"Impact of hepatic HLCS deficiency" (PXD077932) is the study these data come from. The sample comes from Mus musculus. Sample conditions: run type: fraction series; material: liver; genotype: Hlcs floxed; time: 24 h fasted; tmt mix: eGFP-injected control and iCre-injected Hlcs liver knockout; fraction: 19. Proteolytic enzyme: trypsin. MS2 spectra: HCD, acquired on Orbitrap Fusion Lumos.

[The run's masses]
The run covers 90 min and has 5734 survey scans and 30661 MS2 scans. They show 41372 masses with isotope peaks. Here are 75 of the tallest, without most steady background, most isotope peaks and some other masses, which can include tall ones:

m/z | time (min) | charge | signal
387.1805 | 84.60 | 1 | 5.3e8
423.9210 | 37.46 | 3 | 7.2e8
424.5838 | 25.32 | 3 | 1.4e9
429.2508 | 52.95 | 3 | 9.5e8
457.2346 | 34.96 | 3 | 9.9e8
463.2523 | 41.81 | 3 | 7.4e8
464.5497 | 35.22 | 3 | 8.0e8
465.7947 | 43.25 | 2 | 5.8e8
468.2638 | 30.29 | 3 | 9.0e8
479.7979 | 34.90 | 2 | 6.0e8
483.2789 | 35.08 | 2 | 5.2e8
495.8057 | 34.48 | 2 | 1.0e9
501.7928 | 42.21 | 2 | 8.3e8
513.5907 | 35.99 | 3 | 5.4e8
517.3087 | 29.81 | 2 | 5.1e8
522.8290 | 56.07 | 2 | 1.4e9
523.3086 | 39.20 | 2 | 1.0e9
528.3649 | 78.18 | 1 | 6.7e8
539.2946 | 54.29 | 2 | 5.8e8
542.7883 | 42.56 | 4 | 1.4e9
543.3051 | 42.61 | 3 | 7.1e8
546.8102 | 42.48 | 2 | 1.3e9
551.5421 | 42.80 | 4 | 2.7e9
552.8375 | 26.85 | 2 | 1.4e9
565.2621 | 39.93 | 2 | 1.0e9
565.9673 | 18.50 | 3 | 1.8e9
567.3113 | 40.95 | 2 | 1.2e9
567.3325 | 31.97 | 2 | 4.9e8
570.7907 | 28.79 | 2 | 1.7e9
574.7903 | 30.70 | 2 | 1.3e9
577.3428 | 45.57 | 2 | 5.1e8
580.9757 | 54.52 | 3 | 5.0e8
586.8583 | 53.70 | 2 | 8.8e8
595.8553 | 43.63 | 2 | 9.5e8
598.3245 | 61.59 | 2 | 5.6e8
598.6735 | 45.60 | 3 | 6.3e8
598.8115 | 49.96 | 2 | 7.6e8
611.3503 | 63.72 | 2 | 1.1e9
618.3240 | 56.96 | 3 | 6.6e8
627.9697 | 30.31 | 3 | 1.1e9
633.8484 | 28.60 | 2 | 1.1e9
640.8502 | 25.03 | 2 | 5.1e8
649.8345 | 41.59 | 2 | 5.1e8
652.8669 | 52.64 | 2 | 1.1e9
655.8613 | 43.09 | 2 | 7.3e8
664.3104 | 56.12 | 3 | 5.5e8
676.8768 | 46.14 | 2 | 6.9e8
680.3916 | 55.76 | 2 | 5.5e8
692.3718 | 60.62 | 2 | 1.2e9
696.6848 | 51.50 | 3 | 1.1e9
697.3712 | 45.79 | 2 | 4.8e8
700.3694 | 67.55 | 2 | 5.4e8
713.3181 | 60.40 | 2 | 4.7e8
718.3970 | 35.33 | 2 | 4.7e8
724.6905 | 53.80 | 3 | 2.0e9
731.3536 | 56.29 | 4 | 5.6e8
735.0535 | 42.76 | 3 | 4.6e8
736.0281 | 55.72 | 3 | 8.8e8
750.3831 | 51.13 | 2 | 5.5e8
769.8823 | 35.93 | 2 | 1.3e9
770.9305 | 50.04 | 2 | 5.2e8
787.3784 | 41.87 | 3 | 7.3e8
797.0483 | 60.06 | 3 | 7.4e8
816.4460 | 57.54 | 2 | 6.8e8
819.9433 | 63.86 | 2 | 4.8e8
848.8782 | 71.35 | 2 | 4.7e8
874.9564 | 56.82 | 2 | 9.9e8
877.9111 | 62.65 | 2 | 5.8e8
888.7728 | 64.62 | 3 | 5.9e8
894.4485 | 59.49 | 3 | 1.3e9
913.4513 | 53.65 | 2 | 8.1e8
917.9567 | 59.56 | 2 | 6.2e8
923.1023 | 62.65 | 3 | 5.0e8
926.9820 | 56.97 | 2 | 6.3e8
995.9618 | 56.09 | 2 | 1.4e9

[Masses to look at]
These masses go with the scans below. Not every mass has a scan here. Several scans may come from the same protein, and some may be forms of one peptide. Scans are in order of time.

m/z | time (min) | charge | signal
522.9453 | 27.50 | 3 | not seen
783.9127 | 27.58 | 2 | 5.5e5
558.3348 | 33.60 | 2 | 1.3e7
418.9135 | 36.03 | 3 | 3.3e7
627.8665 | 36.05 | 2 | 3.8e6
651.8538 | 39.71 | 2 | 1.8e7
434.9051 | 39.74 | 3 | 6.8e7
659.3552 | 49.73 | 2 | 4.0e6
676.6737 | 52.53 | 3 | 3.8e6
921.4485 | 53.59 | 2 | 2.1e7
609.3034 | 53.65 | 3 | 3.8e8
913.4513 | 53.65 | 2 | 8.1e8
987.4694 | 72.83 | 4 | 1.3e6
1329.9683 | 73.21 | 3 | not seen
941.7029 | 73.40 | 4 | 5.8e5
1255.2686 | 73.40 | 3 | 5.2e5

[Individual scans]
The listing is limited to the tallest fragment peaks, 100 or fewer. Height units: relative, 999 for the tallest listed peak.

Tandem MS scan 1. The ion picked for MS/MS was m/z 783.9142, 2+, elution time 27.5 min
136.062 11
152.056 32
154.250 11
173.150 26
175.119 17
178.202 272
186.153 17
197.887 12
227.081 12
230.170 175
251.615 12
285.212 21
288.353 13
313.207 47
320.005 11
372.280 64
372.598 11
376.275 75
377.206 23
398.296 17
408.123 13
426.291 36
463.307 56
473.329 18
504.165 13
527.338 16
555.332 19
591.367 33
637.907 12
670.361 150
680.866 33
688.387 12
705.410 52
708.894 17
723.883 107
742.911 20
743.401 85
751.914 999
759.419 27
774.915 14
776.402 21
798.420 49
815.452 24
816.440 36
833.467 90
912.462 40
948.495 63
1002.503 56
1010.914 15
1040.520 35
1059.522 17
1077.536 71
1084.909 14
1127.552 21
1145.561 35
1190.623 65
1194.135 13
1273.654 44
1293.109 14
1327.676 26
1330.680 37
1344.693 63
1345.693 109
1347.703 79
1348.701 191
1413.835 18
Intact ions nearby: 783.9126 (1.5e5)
Potential peptides:
#1 (tmt)-M(ox)IEDQNQSK(tmt) (very high, 99%)
Source protein: Thyroid hormone receptor interactor 11 (Trip11, B2RY51)
Peak assignments: 376.275 (y1); 463.307 (y2); 591.367 (y3); 705.410 (y4); 833.467 (y5); 948.495 (y6); 1077.536 (y7); 1190.623 (y8); 377.206 (b1); 688.387 (y4-17); 815.452 (y5-18); 816.440 (y5-17); 1059.522 (y7-18); 426.291 (b2-64); 555.332 (b3-64); 670.361 (b4-64); 798.420 (b5-64); 912.462 (b6-64); 1040.520 (b7-64); 1127.552 (b8-64); 751.914 (precursor-64^2); 774.915 (precursor-18^2); 230.170 (cleaved tag)

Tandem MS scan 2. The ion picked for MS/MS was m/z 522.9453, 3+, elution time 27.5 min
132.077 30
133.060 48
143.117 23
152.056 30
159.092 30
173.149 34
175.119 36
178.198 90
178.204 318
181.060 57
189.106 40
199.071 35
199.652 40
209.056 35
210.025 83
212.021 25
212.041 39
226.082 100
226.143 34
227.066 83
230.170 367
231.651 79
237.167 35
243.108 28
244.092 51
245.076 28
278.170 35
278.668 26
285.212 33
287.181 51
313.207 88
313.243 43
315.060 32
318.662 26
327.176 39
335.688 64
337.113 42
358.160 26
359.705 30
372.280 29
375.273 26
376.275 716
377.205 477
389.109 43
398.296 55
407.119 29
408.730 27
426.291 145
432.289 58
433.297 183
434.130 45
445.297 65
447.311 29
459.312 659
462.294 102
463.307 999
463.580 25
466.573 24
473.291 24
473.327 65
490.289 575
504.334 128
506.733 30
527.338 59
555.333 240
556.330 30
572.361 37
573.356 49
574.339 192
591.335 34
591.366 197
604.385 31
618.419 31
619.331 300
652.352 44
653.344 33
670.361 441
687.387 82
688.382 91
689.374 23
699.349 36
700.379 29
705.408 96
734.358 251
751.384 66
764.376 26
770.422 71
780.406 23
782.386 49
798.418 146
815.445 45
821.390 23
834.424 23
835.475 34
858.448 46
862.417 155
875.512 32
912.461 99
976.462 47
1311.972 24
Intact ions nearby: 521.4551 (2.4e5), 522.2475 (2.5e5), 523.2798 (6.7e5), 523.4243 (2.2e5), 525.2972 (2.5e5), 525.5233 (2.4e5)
Same neutral mass as scan 1, at another charge and at about the same time. Recurring here: that scan's b1, y1, y2, y3 and y4.
Potential peptides:
#1 (tmt)-M(ox)IEDQNQSK(tmt) (very high, 99%)
Source protein: Thyroid hormone receptor interactor 11 (Trip11, B2RY51)
Peak assignments: 376.275 (y1); 463.307 (y2); 591.366 (y3); 705.408 (y4); 377.205 (b1); 490.289 (b2); 619.331 (b3); 734.358 (b4); 862.417 (b5); 976.462 (b6); 445.297 (y2-18); 573.356 (y3-18); 574.339 (y3-17); 287.181 (y3-18^2); 688.382 (y4-17); 426.291 (b2-64); 555.333 (b3-64); 670.361 (b4-64); 798.418 (b5-64); 912.461 (b6-64); 462.294 (a2); 591.335 (a3); 834.424 (a5); 227.066 (internal-ED-18); 243.108 (internal-QN); 244.092 (internal-DQ); 245.076 (internal-ED); 358.160 (internal-IED); 230.170 (cleaved tag)

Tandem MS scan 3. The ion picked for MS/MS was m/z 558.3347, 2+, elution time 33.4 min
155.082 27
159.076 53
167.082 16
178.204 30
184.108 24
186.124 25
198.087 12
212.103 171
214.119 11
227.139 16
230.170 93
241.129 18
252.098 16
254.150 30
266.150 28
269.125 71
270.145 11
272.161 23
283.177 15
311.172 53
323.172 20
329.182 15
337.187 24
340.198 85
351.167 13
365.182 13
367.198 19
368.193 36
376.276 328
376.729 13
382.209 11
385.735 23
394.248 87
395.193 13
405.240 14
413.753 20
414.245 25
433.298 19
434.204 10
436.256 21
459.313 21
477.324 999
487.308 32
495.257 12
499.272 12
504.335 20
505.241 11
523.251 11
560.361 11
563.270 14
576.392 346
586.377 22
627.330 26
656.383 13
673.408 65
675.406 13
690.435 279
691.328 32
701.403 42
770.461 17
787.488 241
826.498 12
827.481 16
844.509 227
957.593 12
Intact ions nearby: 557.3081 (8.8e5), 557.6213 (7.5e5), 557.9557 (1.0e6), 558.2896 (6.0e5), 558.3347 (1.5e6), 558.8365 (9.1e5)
Potential peptides:
#1 SALGPNVTK(tmt) (very high, 99%)
Source protein: Zinc finger CCCH domain-containing protein 15 (Zc3h15, Q3TIV5)
Peak assignments: 376.276 (y1); 477.324 (y2); 576.392 (y3); 690.435 (y4); 787.488 (y5); 394.248 (y5^2); 844.509 (y6); 957.593 (y7); 159.076 (b2); 272.161 (b3); 329.182 (b4); 459.313 (y2-18); 673.408 (y4-17); 770.461 (y5-17); 385.735 (y5-17^2); 826.498 (y6-18); 827.481 (y6-17); 413.753 (y6-18^2); 414.245 (y6-17^2); 254.150 (b3-18); 311.172 (b4-18); 523.251 (b6-17); 155.082 (internal-GP); 184.108 (internal-PN-28); 186.124 (internal-NV-28); 212.103 (internal-PN); 214.119 (internal-NV); 269.125 (internal-GPN); 368.193 (internal-GPNV); 382.209 (internal-LGPN); 230.170 (cleaved tag)

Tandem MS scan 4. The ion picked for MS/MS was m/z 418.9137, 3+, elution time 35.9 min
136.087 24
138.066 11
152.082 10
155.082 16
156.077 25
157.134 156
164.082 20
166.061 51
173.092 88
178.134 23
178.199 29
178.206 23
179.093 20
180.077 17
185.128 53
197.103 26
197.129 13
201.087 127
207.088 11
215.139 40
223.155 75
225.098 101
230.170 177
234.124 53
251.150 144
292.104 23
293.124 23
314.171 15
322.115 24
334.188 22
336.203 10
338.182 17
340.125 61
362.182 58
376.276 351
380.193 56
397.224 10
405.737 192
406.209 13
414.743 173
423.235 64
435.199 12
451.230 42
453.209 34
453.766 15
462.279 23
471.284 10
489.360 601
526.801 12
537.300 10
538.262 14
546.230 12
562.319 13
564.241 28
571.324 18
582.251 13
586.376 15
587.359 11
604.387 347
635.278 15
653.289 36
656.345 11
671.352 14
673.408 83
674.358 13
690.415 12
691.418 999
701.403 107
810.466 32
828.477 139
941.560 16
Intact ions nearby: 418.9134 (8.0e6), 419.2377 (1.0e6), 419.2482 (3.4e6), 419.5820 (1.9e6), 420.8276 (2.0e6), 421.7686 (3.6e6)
Potential peptides:
#1 LAELHSDLK(tmt) (very high, 99%)
Source protein: Alpha-2-macroglobulin receptor-associated protein (Lrpap1, P55302)
Peak assignments: 376.276 (y1); 489.360 (y2); 604.387 (y3); 691.418 (y4); 828.477 (y5); 414.743 (y5^2); 941.560 (y6); 471.284 (y6^2); 571.324 (y8^2); 185.128 (b2); 314.171 (b3); 586.376 (y3-18); 587.359 (y3-17); 673.408 (y4-18); 810.466 (y5-18); 405.737 (y5-18^2); 462.279 (y6-18^2); 526.801 (y7-18^2); 562.319 (y8-18^2); 157.134 (a2); 173.092 (internal-AE-28); 197.103 (internal-HS-28); 201.087 (internal-AE); 207.088 (internal-HS-18); 223.155 (internal-LH-28); 225.098 (internal-HS); 251.150 (internal-LH); 322.115 (internal-HSD-18); 338.182 (internal-LHS); 340.125 (internal-HSD); 362.182 (internal-ELH-18); 380.193 (internal-ELH); 451.230 (internal-AELH); 453.209 (internal-LHSD); 230.170 (cleaved tag)

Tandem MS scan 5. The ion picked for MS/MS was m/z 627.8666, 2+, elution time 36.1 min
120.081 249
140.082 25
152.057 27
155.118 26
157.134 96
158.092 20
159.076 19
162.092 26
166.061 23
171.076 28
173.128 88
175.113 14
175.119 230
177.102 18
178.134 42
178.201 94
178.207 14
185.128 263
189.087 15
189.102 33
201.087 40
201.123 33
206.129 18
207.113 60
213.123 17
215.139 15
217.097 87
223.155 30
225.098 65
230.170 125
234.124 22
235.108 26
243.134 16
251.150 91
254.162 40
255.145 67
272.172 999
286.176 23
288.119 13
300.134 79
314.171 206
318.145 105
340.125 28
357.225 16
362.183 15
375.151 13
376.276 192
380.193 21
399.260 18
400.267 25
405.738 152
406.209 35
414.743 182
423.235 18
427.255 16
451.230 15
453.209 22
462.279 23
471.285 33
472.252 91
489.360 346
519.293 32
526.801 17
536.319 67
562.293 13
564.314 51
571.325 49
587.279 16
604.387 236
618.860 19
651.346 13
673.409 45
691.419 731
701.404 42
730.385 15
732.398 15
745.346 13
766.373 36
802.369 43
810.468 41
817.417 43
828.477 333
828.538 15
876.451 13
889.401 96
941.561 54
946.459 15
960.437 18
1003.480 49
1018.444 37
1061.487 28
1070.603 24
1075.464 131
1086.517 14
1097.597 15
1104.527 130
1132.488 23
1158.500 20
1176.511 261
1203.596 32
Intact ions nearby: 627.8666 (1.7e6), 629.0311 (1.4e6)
Same neutral mass as scan 4, in a different charge state and at about the same time. The peaks in common include scan 4's y2, y3, y4, y5, y5^2, y6, y6^2 and y8^2.
Potential peptides:
#1 LAELHSDLK(tmt) (very high, 99%)
Source protein: Alpha-2-macroglobulin receptor-associated protein (Lrpap1, P55302)
Peak assignments: 376.276 (y1); 489.360 (y2); 604.387 (y3); 691.419 (y4); 828.477 (y5); 414.743 (y5^2); 941.561 (y6); 471.285 (y6^2); 1070.603 (y7); 571.325 (y8^2); 185.128 (b2); 314.171 (b3); 427.255 (b4); 564.314 (b5); 651.346 (b6); 766.373 (b7); 673.409 (y4-18); 810.468 (y5-18); 405.738 (y5-18^2); 462.279 (y6-18^2); 526.801 (y7-18^2); 157.134 (a2); 286.176 (a3); 399.260 (a4); 536.319 (a5); 618.860 (precursor-18^2); 201.087 (internal-AE); 215.139 (internal-EL-28); 223.155 (internal-LH-28); 225.098 (internal-HS); 243.134 (internal-EL); 251.150 (internal-LH); 340.125 (internal-HSD); 362.183 (internal-ELH-18); 380.193 (internal-ELH); 451.230 (internal-AELH); 453.209 (internal-LHSD); 230.170 (cleaved tag)

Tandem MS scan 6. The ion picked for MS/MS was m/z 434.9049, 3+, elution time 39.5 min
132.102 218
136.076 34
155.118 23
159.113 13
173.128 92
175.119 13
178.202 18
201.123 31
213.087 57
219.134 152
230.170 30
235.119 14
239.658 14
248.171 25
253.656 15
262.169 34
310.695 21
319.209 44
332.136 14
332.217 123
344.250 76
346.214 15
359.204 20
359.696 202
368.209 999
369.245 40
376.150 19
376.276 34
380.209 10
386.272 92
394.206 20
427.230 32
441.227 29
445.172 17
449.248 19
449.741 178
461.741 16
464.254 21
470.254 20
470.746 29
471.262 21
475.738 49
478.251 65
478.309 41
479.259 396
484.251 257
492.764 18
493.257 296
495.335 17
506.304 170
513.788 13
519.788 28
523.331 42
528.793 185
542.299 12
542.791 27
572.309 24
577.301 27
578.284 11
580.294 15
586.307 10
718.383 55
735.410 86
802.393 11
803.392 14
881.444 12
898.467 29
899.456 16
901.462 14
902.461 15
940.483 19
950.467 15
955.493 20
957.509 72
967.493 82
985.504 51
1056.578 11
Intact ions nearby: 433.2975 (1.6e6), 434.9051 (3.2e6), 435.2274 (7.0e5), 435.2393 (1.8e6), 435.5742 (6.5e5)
Potential peptides:
#1 (tmt)-RHPDYSVSL (very high, 99%)
Source protein: Albumin (Alb, P07724)
Peak assignments: 132.102 (y1); 219.134 (y2); 386.272 (b1); 523.331 (b2); 262.169 (b2^2); 310.695 (b3^2); 735.410 (b4); 368.209 (b4^2); 898.467 (b5); 449.741 (b5^2); 985.504 (b6); 493.257 (b6^2); 542.791 (b7^2); 586.307 (b8^2); 201.123 (y2-18); 506.304 (b2-17); 253.656 (b2-17^2); 718.383 (b4-17); 359.204 (b4-18^2); 359.696 (b4-17^2); 881.444 (b5-17); 441.227 (b5-17^2); 967.493 (b6-18); 484.251 (b6-18^2); 577.301 (b8-18^2); 495.335 (a2); 957.509 (a6); 213.087 (internal-PD); 235.119 (internal-HP); 376.150 (internal-PDY); 136.076 (imm Y); 230.170 (cleaved tag)

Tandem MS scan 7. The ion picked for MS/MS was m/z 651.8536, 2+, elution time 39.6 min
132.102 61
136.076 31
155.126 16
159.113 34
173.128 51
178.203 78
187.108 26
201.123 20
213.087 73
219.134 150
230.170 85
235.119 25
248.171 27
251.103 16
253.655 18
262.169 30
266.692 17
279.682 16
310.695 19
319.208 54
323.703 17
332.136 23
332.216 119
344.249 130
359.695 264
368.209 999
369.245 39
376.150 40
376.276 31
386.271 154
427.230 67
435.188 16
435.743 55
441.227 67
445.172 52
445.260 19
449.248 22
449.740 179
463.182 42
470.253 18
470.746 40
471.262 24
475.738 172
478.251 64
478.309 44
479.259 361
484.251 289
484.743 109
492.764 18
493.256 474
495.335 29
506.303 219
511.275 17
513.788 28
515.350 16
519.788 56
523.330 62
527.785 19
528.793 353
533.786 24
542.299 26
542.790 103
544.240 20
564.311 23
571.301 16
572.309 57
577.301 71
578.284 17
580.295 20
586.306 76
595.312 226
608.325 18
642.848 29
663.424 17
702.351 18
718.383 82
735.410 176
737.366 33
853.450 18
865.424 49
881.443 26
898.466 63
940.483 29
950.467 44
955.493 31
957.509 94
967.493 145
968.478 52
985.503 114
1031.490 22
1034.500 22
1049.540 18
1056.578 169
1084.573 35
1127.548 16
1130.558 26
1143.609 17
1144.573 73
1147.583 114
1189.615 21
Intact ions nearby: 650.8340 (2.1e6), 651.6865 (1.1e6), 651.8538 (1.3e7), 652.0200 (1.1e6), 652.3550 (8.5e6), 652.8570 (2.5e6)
Same neutral mass as scan 6, at another charge and at about the same time. The peaks in common include scan 6's b5, b5^2, b6, b6^2, b7^2, b8^2, y1 and y2.
Potential peptides:
#1 (tmt)-RHPDYSVSL (very high, 99%)
Source protein: Albumin (Alb, P07724)
Peak assignments: 132.102 (y1); 219.134 (y2); 386.271 (b1); 523.330 (b2); 735.410 (b4); 368.209 (b4^2); 898.466 (b5); 449.740 (b5^2); 985.503 (b6); 493.256 (b6^2); 1084.573 (b7); 542.790 (b7^2); 586.306 (b8^2); 201.123 (y2-18); 506.303 (b2-17); 718.383 (b4-17); 359.695 (b4-17^2); 881.443 (b5-17); 441.227 (b5-17^2); 967.493 (b6-18); 968.478 (b6-17); 484.251 (b6-18^2); 484.743 (b6-17^2); 533.786 (b7-18^2); 577.301 (b8-18^2); 495.335 (a2); 957.509 (a6); 1056.578 (a7); 642.848 (precursor-18^2); 159.113 (internal-SV-28); 187.108 (internal-SV); 213.087 (internal-PD); 235.119 (internal-HP); 251.103 (internal-YS); 376.150 (internal-PDY); 463.182 (internal-PDYS); 136.076 (imm Y); 230.170 (cleaved tag)

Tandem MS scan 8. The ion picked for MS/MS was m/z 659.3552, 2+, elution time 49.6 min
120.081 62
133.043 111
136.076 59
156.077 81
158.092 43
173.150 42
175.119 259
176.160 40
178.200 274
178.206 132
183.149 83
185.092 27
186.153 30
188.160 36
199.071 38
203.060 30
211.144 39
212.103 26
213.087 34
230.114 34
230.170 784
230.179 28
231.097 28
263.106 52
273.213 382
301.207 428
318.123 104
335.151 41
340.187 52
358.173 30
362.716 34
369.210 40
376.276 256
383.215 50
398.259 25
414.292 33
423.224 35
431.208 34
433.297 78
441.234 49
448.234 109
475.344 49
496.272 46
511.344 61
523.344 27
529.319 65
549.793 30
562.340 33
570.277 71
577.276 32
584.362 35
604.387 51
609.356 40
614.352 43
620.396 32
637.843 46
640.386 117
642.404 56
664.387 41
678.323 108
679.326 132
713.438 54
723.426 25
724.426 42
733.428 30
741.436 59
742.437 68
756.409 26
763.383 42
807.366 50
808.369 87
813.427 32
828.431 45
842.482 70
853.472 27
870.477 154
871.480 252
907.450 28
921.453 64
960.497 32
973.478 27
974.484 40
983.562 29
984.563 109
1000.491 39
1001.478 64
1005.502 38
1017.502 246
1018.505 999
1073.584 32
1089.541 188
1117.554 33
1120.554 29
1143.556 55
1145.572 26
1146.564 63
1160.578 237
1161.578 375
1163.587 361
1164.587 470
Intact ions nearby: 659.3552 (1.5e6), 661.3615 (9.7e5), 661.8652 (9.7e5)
Potential peptides:
#1 (tmt)-APLETELC(cam)R (very high, 99%)
Source protein: Thyroid hormone receptor interactor 11 (Trip11, B2RY51)
Peak assignments: 175.119 (y1); 335.151 (y2); 448.234 (y3); 577.276 (y4); 678.323 (y5); 807.366 (y6); 1017.502 (y8); 301.207 (b1); 398.259 (b2); 511.344 (b3); 640.386 (b4); 741.436 (b5); 870.477 (b6); 983.562 (b7); 158.092 (y1-17); 318.123 (y2-17); 431.208 (y3-17); 723.426 (b5-18); 273.213 (a1); 713.438 (a5); 842.482 (a6); 340.187 (internal-PLE); 441.234 (internal-PLET); 570.277 (internal-PLETE); 133.043 (imm C(cam)); 230.170 (cleaved tag)

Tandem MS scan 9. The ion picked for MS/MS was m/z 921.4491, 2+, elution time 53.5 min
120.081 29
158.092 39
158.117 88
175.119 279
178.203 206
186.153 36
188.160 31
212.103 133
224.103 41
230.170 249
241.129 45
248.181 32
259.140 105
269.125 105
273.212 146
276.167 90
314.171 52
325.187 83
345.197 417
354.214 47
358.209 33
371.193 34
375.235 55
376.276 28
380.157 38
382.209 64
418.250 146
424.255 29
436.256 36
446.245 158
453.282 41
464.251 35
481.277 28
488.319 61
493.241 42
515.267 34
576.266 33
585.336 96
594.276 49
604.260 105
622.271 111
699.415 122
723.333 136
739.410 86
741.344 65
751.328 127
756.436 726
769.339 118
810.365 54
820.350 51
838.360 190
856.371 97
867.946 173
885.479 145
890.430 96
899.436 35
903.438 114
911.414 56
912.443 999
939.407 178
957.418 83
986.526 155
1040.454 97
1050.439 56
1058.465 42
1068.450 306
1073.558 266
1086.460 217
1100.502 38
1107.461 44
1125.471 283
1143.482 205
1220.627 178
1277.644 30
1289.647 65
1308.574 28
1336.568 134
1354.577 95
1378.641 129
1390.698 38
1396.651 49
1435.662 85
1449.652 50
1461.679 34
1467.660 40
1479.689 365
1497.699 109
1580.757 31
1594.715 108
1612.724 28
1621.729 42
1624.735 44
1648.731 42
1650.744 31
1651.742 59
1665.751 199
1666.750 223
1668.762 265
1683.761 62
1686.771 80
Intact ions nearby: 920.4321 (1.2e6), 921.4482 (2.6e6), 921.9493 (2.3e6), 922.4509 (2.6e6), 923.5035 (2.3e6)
Potential peptides: unassigned

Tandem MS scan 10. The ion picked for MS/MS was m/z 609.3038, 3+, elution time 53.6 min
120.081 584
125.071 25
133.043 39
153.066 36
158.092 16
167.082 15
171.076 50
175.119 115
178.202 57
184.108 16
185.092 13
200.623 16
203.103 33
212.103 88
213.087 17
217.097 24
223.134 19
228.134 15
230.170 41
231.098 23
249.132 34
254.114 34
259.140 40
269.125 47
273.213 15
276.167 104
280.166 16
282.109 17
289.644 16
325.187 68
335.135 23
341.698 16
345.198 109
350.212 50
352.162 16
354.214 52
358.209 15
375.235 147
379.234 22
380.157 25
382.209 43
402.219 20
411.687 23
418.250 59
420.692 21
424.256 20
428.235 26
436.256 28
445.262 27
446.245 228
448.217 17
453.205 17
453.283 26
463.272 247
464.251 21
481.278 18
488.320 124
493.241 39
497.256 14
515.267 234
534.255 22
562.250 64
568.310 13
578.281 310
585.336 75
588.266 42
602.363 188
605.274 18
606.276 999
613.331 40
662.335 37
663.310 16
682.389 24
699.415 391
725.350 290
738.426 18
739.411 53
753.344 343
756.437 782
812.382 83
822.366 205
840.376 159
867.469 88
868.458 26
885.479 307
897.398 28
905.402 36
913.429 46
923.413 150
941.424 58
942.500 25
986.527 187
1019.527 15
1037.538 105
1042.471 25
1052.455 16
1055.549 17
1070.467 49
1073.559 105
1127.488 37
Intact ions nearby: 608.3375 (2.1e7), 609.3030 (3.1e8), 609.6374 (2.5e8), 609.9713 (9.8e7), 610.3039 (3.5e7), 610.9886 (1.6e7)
Potential peptides:
#1 (tmt)-DTC(cam)FSTEGPNLVTR (very high, 99%)
Source protein: Albumin (Alb, P07724)
Peak assignments: 175.119 (y1); 276.167 (y2); 375.235 (y3); 488.320 (y4); 602.363 (y5); 699.415 (y6); 350.212 (y6^2); 756.437 (y7); 885.479 (y8); 986.527 (y9); 1073.559 (y10); 345.198 (b1); 446.245 (b2); 606.276 (b3); 753.344 (b4); 840.376 (b5); 941.424 (b6); 1070.467 (b7); 1127.488 (b8); 158.092 (y1-17); 259.140 (y2-17); 358.209 (y3-17); 585.336 (y5-17); 682.389 (y6-17); 341.698 (y6-17^2); 738.426 (y7-18); 739.411 (y7-17); 867.469 (y8-18); 868.458 (y8-17); 1055.549 (y10-18); 428.235 (b2-18); 588.266 (b3-18); 822.366 (b5-18); 923.413 (b6-18); 1052.455 (b7-18); 418.250 (a2); 578.281 (a3); 725.350 (a4); 812.382 (a5); 913.429 (a6); 1042.471 (a7); 184.108 (internal-PN-28); 203.103 (internal-TE-28); 212.103 (internal-PN); 213.087 (internal-TE-18); 228.134 (internal-NL); 231.098 (internal-TE); 269.125 (internal-GPN); 325.187 (internal-PNL); 382.209 (internal-GPNL); 424.256 (internal-PNLV); 120.081 (imm F); 133.043 (imm C(cam)); 230.170 (cleaved tag)

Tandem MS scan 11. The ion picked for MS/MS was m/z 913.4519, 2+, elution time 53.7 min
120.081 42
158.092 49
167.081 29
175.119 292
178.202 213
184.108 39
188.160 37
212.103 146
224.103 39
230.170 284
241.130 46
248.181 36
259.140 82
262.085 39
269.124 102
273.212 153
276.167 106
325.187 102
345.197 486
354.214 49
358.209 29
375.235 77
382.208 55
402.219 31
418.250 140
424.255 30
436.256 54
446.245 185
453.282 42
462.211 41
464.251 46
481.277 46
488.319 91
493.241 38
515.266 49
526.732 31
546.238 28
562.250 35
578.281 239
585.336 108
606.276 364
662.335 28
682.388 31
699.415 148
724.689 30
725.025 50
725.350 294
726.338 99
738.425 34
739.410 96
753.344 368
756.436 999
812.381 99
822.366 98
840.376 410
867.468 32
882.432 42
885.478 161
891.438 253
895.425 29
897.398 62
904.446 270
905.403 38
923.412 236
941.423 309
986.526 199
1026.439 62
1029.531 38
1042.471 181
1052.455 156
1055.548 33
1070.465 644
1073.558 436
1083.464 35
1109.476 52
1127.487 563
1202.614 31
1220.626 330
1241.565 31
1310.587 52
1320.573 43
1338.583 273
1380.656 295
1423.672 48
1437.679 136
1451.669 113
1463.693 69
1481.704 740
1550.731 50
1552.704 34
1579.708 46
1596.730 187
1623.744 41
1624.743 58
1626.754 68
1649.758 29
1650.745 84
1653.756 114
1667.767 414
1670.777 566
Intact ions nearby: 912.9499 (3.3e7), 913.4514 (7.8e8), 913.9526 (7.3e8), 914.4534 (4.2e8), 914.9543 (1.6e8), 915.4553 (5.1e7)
The same neutral mass as scan 10, in a different charge state and at about the same time. The peaks in common include scan 10's y2, y3, y4, y6, y7, y8, y9 and y10.
Potential peptides:
#1 (tmt)-DTC(cam)FSTEGPNLVTR (very high, 99%)
Source protein: Albumin (Alb, P07724)
Peak assignments: 175.119 (y1); 276.167 (y2); 375.235 (y3); 488.319 (y4); 699.415 (y6); 756.436 (y7); 885.478 (y8); 986.526 (y9); 1073.558 (y10); 1220.626 (y11); 1380.656 (y12); 1481.704 (y13); 345.197 (b1); 446.245 (b2); 606.276 (b3); 753.344 (b4); 840.376 (b5); 941.423 (b6); 1070.465 (b7); 1127.487 (b8); 1338.583 (b10); 1451.669 (b11); 1550.731 (b12); 158.092 (y1-17); 259.140 (y2-17); 358.209 (y3-17); 585.336 (y5-17); 682.388 (y6-17); 738.425 (y7-18); 739.410 (y7-17); 867.468 (y8-18); 1055.548 (y10-18); 1202.614 (y11-18); 1463.693 (y13-18); 822.366 (b5-18); 923.412 (b6-18); 1052.455 (b7-18); 1109.476 (b8-18); 1320.573 (b10-18); 418.250 (a2); 578.281 (a3); 725.350 (a4); 812.381 (a5); 1042.471 (a7); 1310.587 (a10); 1423.672 (a11); 904.446 (precursor-18^2); 184.108 (internal-PN-28); 212.103 (internal-PN); 262.085 (internal-TC(cam)); 269.124 (internal-GPN); 325.187 (internal-PNL); 382.208 (internal-GPNL); 424.255 (internal-PNLV); 120.081 (imm F); 230.170 (cleaved tag)

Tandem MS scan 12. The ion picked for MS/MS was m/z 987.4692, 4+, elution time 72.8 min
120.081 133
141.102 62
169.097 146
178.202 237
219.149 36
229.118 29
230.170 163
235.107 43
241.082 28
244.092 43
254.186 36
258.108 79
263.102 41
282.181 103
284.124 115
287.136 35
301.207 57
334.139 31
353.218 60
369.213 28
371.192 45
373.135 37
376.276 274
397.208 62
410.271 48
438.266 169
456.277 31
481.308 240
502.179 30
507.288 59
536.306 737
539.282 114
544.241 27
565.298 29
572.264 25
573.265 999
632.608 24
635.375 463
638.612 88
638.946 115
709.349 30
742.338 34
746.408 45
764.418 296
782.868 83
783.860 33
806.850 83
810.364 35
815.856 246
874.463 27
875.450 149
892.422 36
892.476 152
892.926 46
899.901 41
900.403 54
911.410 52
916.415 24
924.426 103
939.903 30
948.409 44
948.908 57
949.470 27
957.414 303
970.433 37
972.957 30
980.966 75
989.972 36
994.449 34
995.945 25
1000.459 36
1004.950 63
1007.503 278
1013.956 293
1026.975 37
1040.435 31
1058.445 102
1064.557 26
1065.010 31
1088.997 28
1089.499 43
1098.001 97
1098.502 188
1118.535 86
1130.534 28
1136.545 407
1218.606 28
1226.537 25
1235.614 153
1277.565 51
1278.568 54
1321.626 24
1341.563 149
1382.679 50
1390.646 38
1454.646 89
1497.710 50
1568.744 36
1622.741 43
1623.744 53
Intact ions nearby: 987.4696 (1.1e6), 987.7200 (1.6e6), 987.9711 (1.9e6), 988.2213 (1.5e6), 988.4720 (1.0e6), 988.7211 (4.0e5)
Potential peptides: not identified

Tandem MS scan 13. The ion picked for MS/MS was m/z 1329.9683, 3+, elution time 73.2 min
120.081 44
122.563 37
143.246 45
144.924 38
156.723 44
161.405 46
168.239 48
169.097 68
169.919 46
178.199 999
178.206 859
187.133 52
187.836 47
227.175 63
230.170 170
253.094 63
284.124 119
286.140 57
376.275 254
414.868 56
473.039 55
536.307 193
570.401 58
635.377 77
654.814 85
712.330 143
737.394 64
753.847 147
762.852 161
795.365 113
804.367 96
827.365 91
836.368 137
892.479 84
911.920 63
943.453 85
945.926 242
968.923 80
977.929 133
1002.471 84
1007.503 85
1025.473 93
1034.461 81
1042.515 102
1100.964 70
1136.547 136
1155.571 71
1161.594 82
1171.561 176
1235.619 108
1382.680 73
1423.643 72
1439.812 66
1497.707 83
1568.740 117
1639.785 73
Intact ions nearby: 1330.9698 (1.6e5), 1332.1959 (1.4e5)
Potential peptides:
#1 (tmt)-AH(ox)C(cam)LSEVEHDTM(ox)PADLPAIAADFVEDQEVC(cam)K(tmt) (moderate, 70%)
Source protein: Albumin (Alb, P07724), if the peptide is right
Peak assignments: 376.275 (y1); 536.307 (y2); 635.377 (y3); 892.479 (y5); 1007.503 (y6); 1136.547 (y7); 1235.619 (y8); 1382.680 (y9); 1497.707 (y10); 1568.740 (y11); 1639.785 (y12); 943.453 (b6); 1042.515 (b7); 1171.561 (b8); 654.814 (b9^2); 1423.643 (b10); 712.330 (b10^2); 762.852 (b11^2); 836.368 (b12^2); 977.929 (b15^2); 1034.461 (b16^2); 753.847 (b11-18^2); 827.365 (b12-18^2); 968.923 (b15-18^2); 1025.473 (b16-18^2); 169.097 (internal-PA); 253.094 (internal-HD); 284.124 (internal-PAD); 120.081 (imm F); 230.170 (cleaved tag)

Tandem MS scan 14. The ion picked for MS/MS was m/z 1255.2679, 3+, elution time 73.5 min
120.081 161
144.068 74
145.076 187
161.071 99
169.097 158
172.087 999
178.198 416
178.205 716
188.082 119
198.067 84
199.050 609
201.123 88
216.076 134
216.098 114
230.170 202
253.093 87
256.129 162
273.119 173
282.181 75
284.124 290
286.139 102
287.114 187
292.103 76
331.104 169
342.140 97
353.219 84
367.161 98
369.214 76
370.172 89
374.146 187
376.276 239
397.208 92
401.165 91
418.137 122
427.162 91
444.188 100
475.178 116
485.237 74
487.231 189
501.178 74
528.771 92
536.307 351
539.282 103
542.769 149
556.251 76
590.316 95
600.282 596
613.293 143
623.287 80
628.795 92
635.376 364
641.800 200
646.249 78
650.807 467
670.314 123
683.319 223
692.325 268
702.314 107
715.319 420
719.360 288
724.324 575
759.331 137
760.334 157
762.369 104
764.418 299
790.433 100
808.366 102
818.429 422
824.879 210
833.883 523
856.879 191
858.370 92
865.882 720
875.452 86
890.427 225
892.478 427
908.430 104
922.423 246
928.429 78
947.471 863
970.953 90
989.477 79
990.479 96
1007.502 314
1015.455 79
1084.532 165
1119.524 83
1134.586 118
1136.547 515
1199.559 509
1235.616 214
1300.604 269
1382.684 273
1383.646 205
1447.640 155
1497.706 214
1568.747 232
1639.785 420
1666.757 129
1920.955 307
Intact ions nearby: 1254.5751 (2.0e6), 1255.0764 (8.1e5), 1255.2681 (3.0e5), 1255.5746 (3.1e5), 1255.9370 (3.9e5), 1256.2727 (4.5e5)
Potential peptides:
#1 (tmt)-C(cam)LSEVEHDTM(ox)PADLPAIAADFVEDQEVC(cam)K(tmt) (very high, 99%)
Source protein: Albumin (Alb, P07724)
Peak assignments: 376.276 (y1); 536.307 (y2); 635.376 (y3); 764.418 (y4); 892.478 (y5); 1007.502 (y6); 1136.547 (y7); 1235.616 (y8); 1382.684 (y9); 1497.706 (y10); 1568.747 (y11); 1639.785 (y12); 1920.955 (y15); 590.316 (b3); 719.360 (b4); 818.429 (b5); 947.471 (b6); 1084.532 (b7); 542.769 (b7^2); 1199.559 (b8); 600.282 (b8^2); 1300.604 (b9); 650.807 (b9^2); 1447.640 (b10); 724.324 (b10^2); 808.366 (b12^2); 865.882 (b13^2); 922.423 (b14^2); 970.953 (b15^2); 875.452 (y5-17); 990.479 (y6-17); 1119.524 (y7-17); 641.800 (b9-18^2); 1383.646 (b10-64); 715.319 (b10-18^2); 1666.757 (b13-64); 856.879 (b13-18^2); 790.433 (a5); 169.097 (internal-PA); 201.123 (internal-LS); 253.093 (internal-HD); 282.181 (internal-LPA); 284.124 (internal-PAD); 353.219 (internal-PAIA); 397.208 (internal-PADL); 501.178 (internal-HDTM(ox)); 539.282 (internal-PAIAAD); 120.081 (imm F); 230.170 (cleaved tag)

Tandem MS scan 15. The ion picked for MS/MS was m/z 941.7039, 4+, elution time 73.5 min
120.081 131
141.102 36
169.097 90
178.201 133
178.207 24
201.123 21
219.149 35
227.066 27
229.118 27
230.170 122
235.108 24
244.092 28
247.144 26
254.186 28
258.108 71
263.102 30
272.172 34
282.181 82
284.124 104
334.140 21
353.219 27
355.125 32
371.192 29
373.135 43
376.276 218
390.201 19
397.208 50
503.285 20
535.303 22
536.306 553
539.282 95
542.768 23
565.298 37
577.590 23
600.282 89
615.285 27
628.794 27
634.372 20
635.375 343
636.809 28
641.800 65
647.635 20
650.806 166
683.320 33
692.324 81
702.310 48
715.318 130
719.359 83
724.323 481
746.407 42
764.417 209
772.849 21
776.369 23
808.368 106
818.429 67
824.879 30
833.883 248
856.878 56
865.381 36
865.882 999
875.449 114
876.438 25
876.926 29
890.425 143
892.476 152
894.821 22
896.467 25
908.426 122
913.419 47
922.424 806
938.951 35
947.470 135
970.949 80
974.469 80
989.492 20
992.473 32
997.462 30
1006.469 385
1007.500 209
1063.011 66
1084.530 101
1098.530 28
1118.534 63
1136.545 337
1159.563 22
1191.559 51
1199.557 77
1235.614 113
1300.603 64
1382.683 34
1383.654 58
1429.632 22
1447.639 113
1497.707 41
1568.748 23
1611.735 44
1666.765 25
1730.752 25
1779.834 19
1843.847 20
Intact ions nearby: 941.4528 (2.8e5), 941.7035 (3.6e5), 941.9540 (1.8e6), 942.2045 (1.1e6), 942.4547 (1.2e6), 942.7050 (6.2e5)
The same neutral mass as scan 14, in a different charge state and at about the same time. Recurring here: that scan's y4, y5, y6, y7, y8, y9, y10 and y11.
Potential peptides:
#1 (tmt)-C(cam)LSEVEHDTM(ox)PADLPAIAADFVEDQEVC(cam)K(tmt) (very high, 99%)
Source protein: Albumin (Alb, P07724)
Peak assignments: 376.276 (y1); 536.306 (y2); 635.375 (y3); 764.417 (y4); 892.476 (y5); 1007.500 (y6); 1136.545 (y7); 1235.614 (y8); 1382.683 (y9); 1497.707 (y10); 1568.748 (y11); 390.201 (b1); 503.285 (b2); 719.359 (b4); 818.429 (b5); 947.470 (b6); 1084.530 (b7); 542.768 (b7^2); 1199.557 (b8); 600.282 (b8^2); 1300.603 (b9); 650.806 (b9^2); 1447.639 (b10); 724.323 (b10^2); 772.849 (b11^2); 808.368 (b12^2); 1730.752 (b13); 865.882 (b13^2); 1843.847 (b14); 922.424 (b14^2); 970.949 (b15^2); 1006.469 (b16^2); 1063.011 (b17^2); 1098.530 (b18^2); 1191.559 (b20^2); 746.407 (y4-18); 875.449 (y5-17); 989.492 (y6-18); 1118.534 (y7-18); 776.369 (y11-17^2); 641.800 (b9-18^2); 1429.632 (b10-18); 715.318 (b10-18^2); 1666.765 (b13-64); 856.878 (b13-18^2); 1779.834 (b14-64); 913.419 (b14-18^2); 997.462 (b16-18^2); 141.102 (internal-PA-28); 169.097 (internal-PA); 201.123 (internal-LS); 219.149 (internal-FV-28); 229.118 (internal-EV); 235.108 (internal-DF-28); 244.092 (internal-DQ); 247.144 (internal-FV); 258.108 (internal-QE); 263.102 (internal-DF); 282.181 (internal-LPA); 284.124 (internal-PAD); 334.140 (internal-ADF); 353.219 (internal-PAIA); 355.125 (internal-EDQ-18); 371.192 (internal-IAAD); 373.135 (internal-EDQ); 397.208 (internal-PADL); 539.282 (internal-PAIAAD); 565.298 (internal-PADLPA); 120.081 (imm F); 230.170 (cleaved tag)

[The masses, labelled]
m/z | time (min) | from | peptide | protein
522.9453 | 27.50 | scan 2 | (tmt)-M(ox)IEDQNQSK(tmt) | Trip11
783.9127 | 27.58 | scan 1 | (tmt)-M(ox)IEDQNQSK(tmt) | Trip11
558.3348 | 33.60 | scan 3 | SALGPNVTK(tmt) | Zc3h15
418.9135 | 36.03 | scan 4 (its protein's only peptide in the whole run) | LAELHSDLK(tmt) | Lrpap1 (rests on one peptide)
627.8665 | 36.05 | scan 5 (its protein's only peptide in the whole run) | LAELHSDLK(tmt) | Lrpap1 (rests on one peptide)
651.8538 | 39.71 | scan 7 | (tmt)-RHPDYSVSL | Alb
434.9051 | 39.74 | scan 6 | (tmt)-RHPDYSVSL | Alb
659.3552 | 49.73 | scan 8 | (tmt)-APLETELC(cam)R | Trip11
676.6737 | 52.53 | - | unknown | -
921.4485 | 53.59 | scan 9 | unknown | -
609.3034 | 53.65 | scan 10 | (tmt)-DTC(cam)FSTEGPNLVTR | Alb
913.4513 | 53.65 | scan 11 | (tmt)-DTC(cam)FSTEGPNLVTR | Alb
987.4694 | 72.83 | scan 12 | unknown | -
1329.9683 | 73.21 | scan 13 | (tmt)-AH(ox)C(cam)LSEVEHDTM(ox)PADLPAIAADFVEDQEVC(cam)K(tmt) (uncertain) | Alb, if the peptide is right
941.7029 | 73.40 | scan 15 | (tmt)-C(cam)LSEVEHDTM(ox)PADLPAIAADFVEDQEVC(cam)K(tmt) | Alb
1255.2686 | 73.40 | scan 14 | (tmt)-C(cam)LSEVEHDTM(ox)PADLPAIAADFVEDQEVC(cam)K(tmt) | Alb

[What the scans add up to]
- Scans 1, 2 and 8: 2 peptides of Thyroid hormone receptor interactor 11 (Trip11, B2RY51). These scans cover residues 716-724 and 915-923 of its 1976 residues.
- Scans 6, 7, 10, 11, 14 and 15: 3 peptides of Albumin (Alb, P07724). These scans cover residues 313-341, 361-369 and 589-602 of its 608 residues. Scan 13 may belong here too.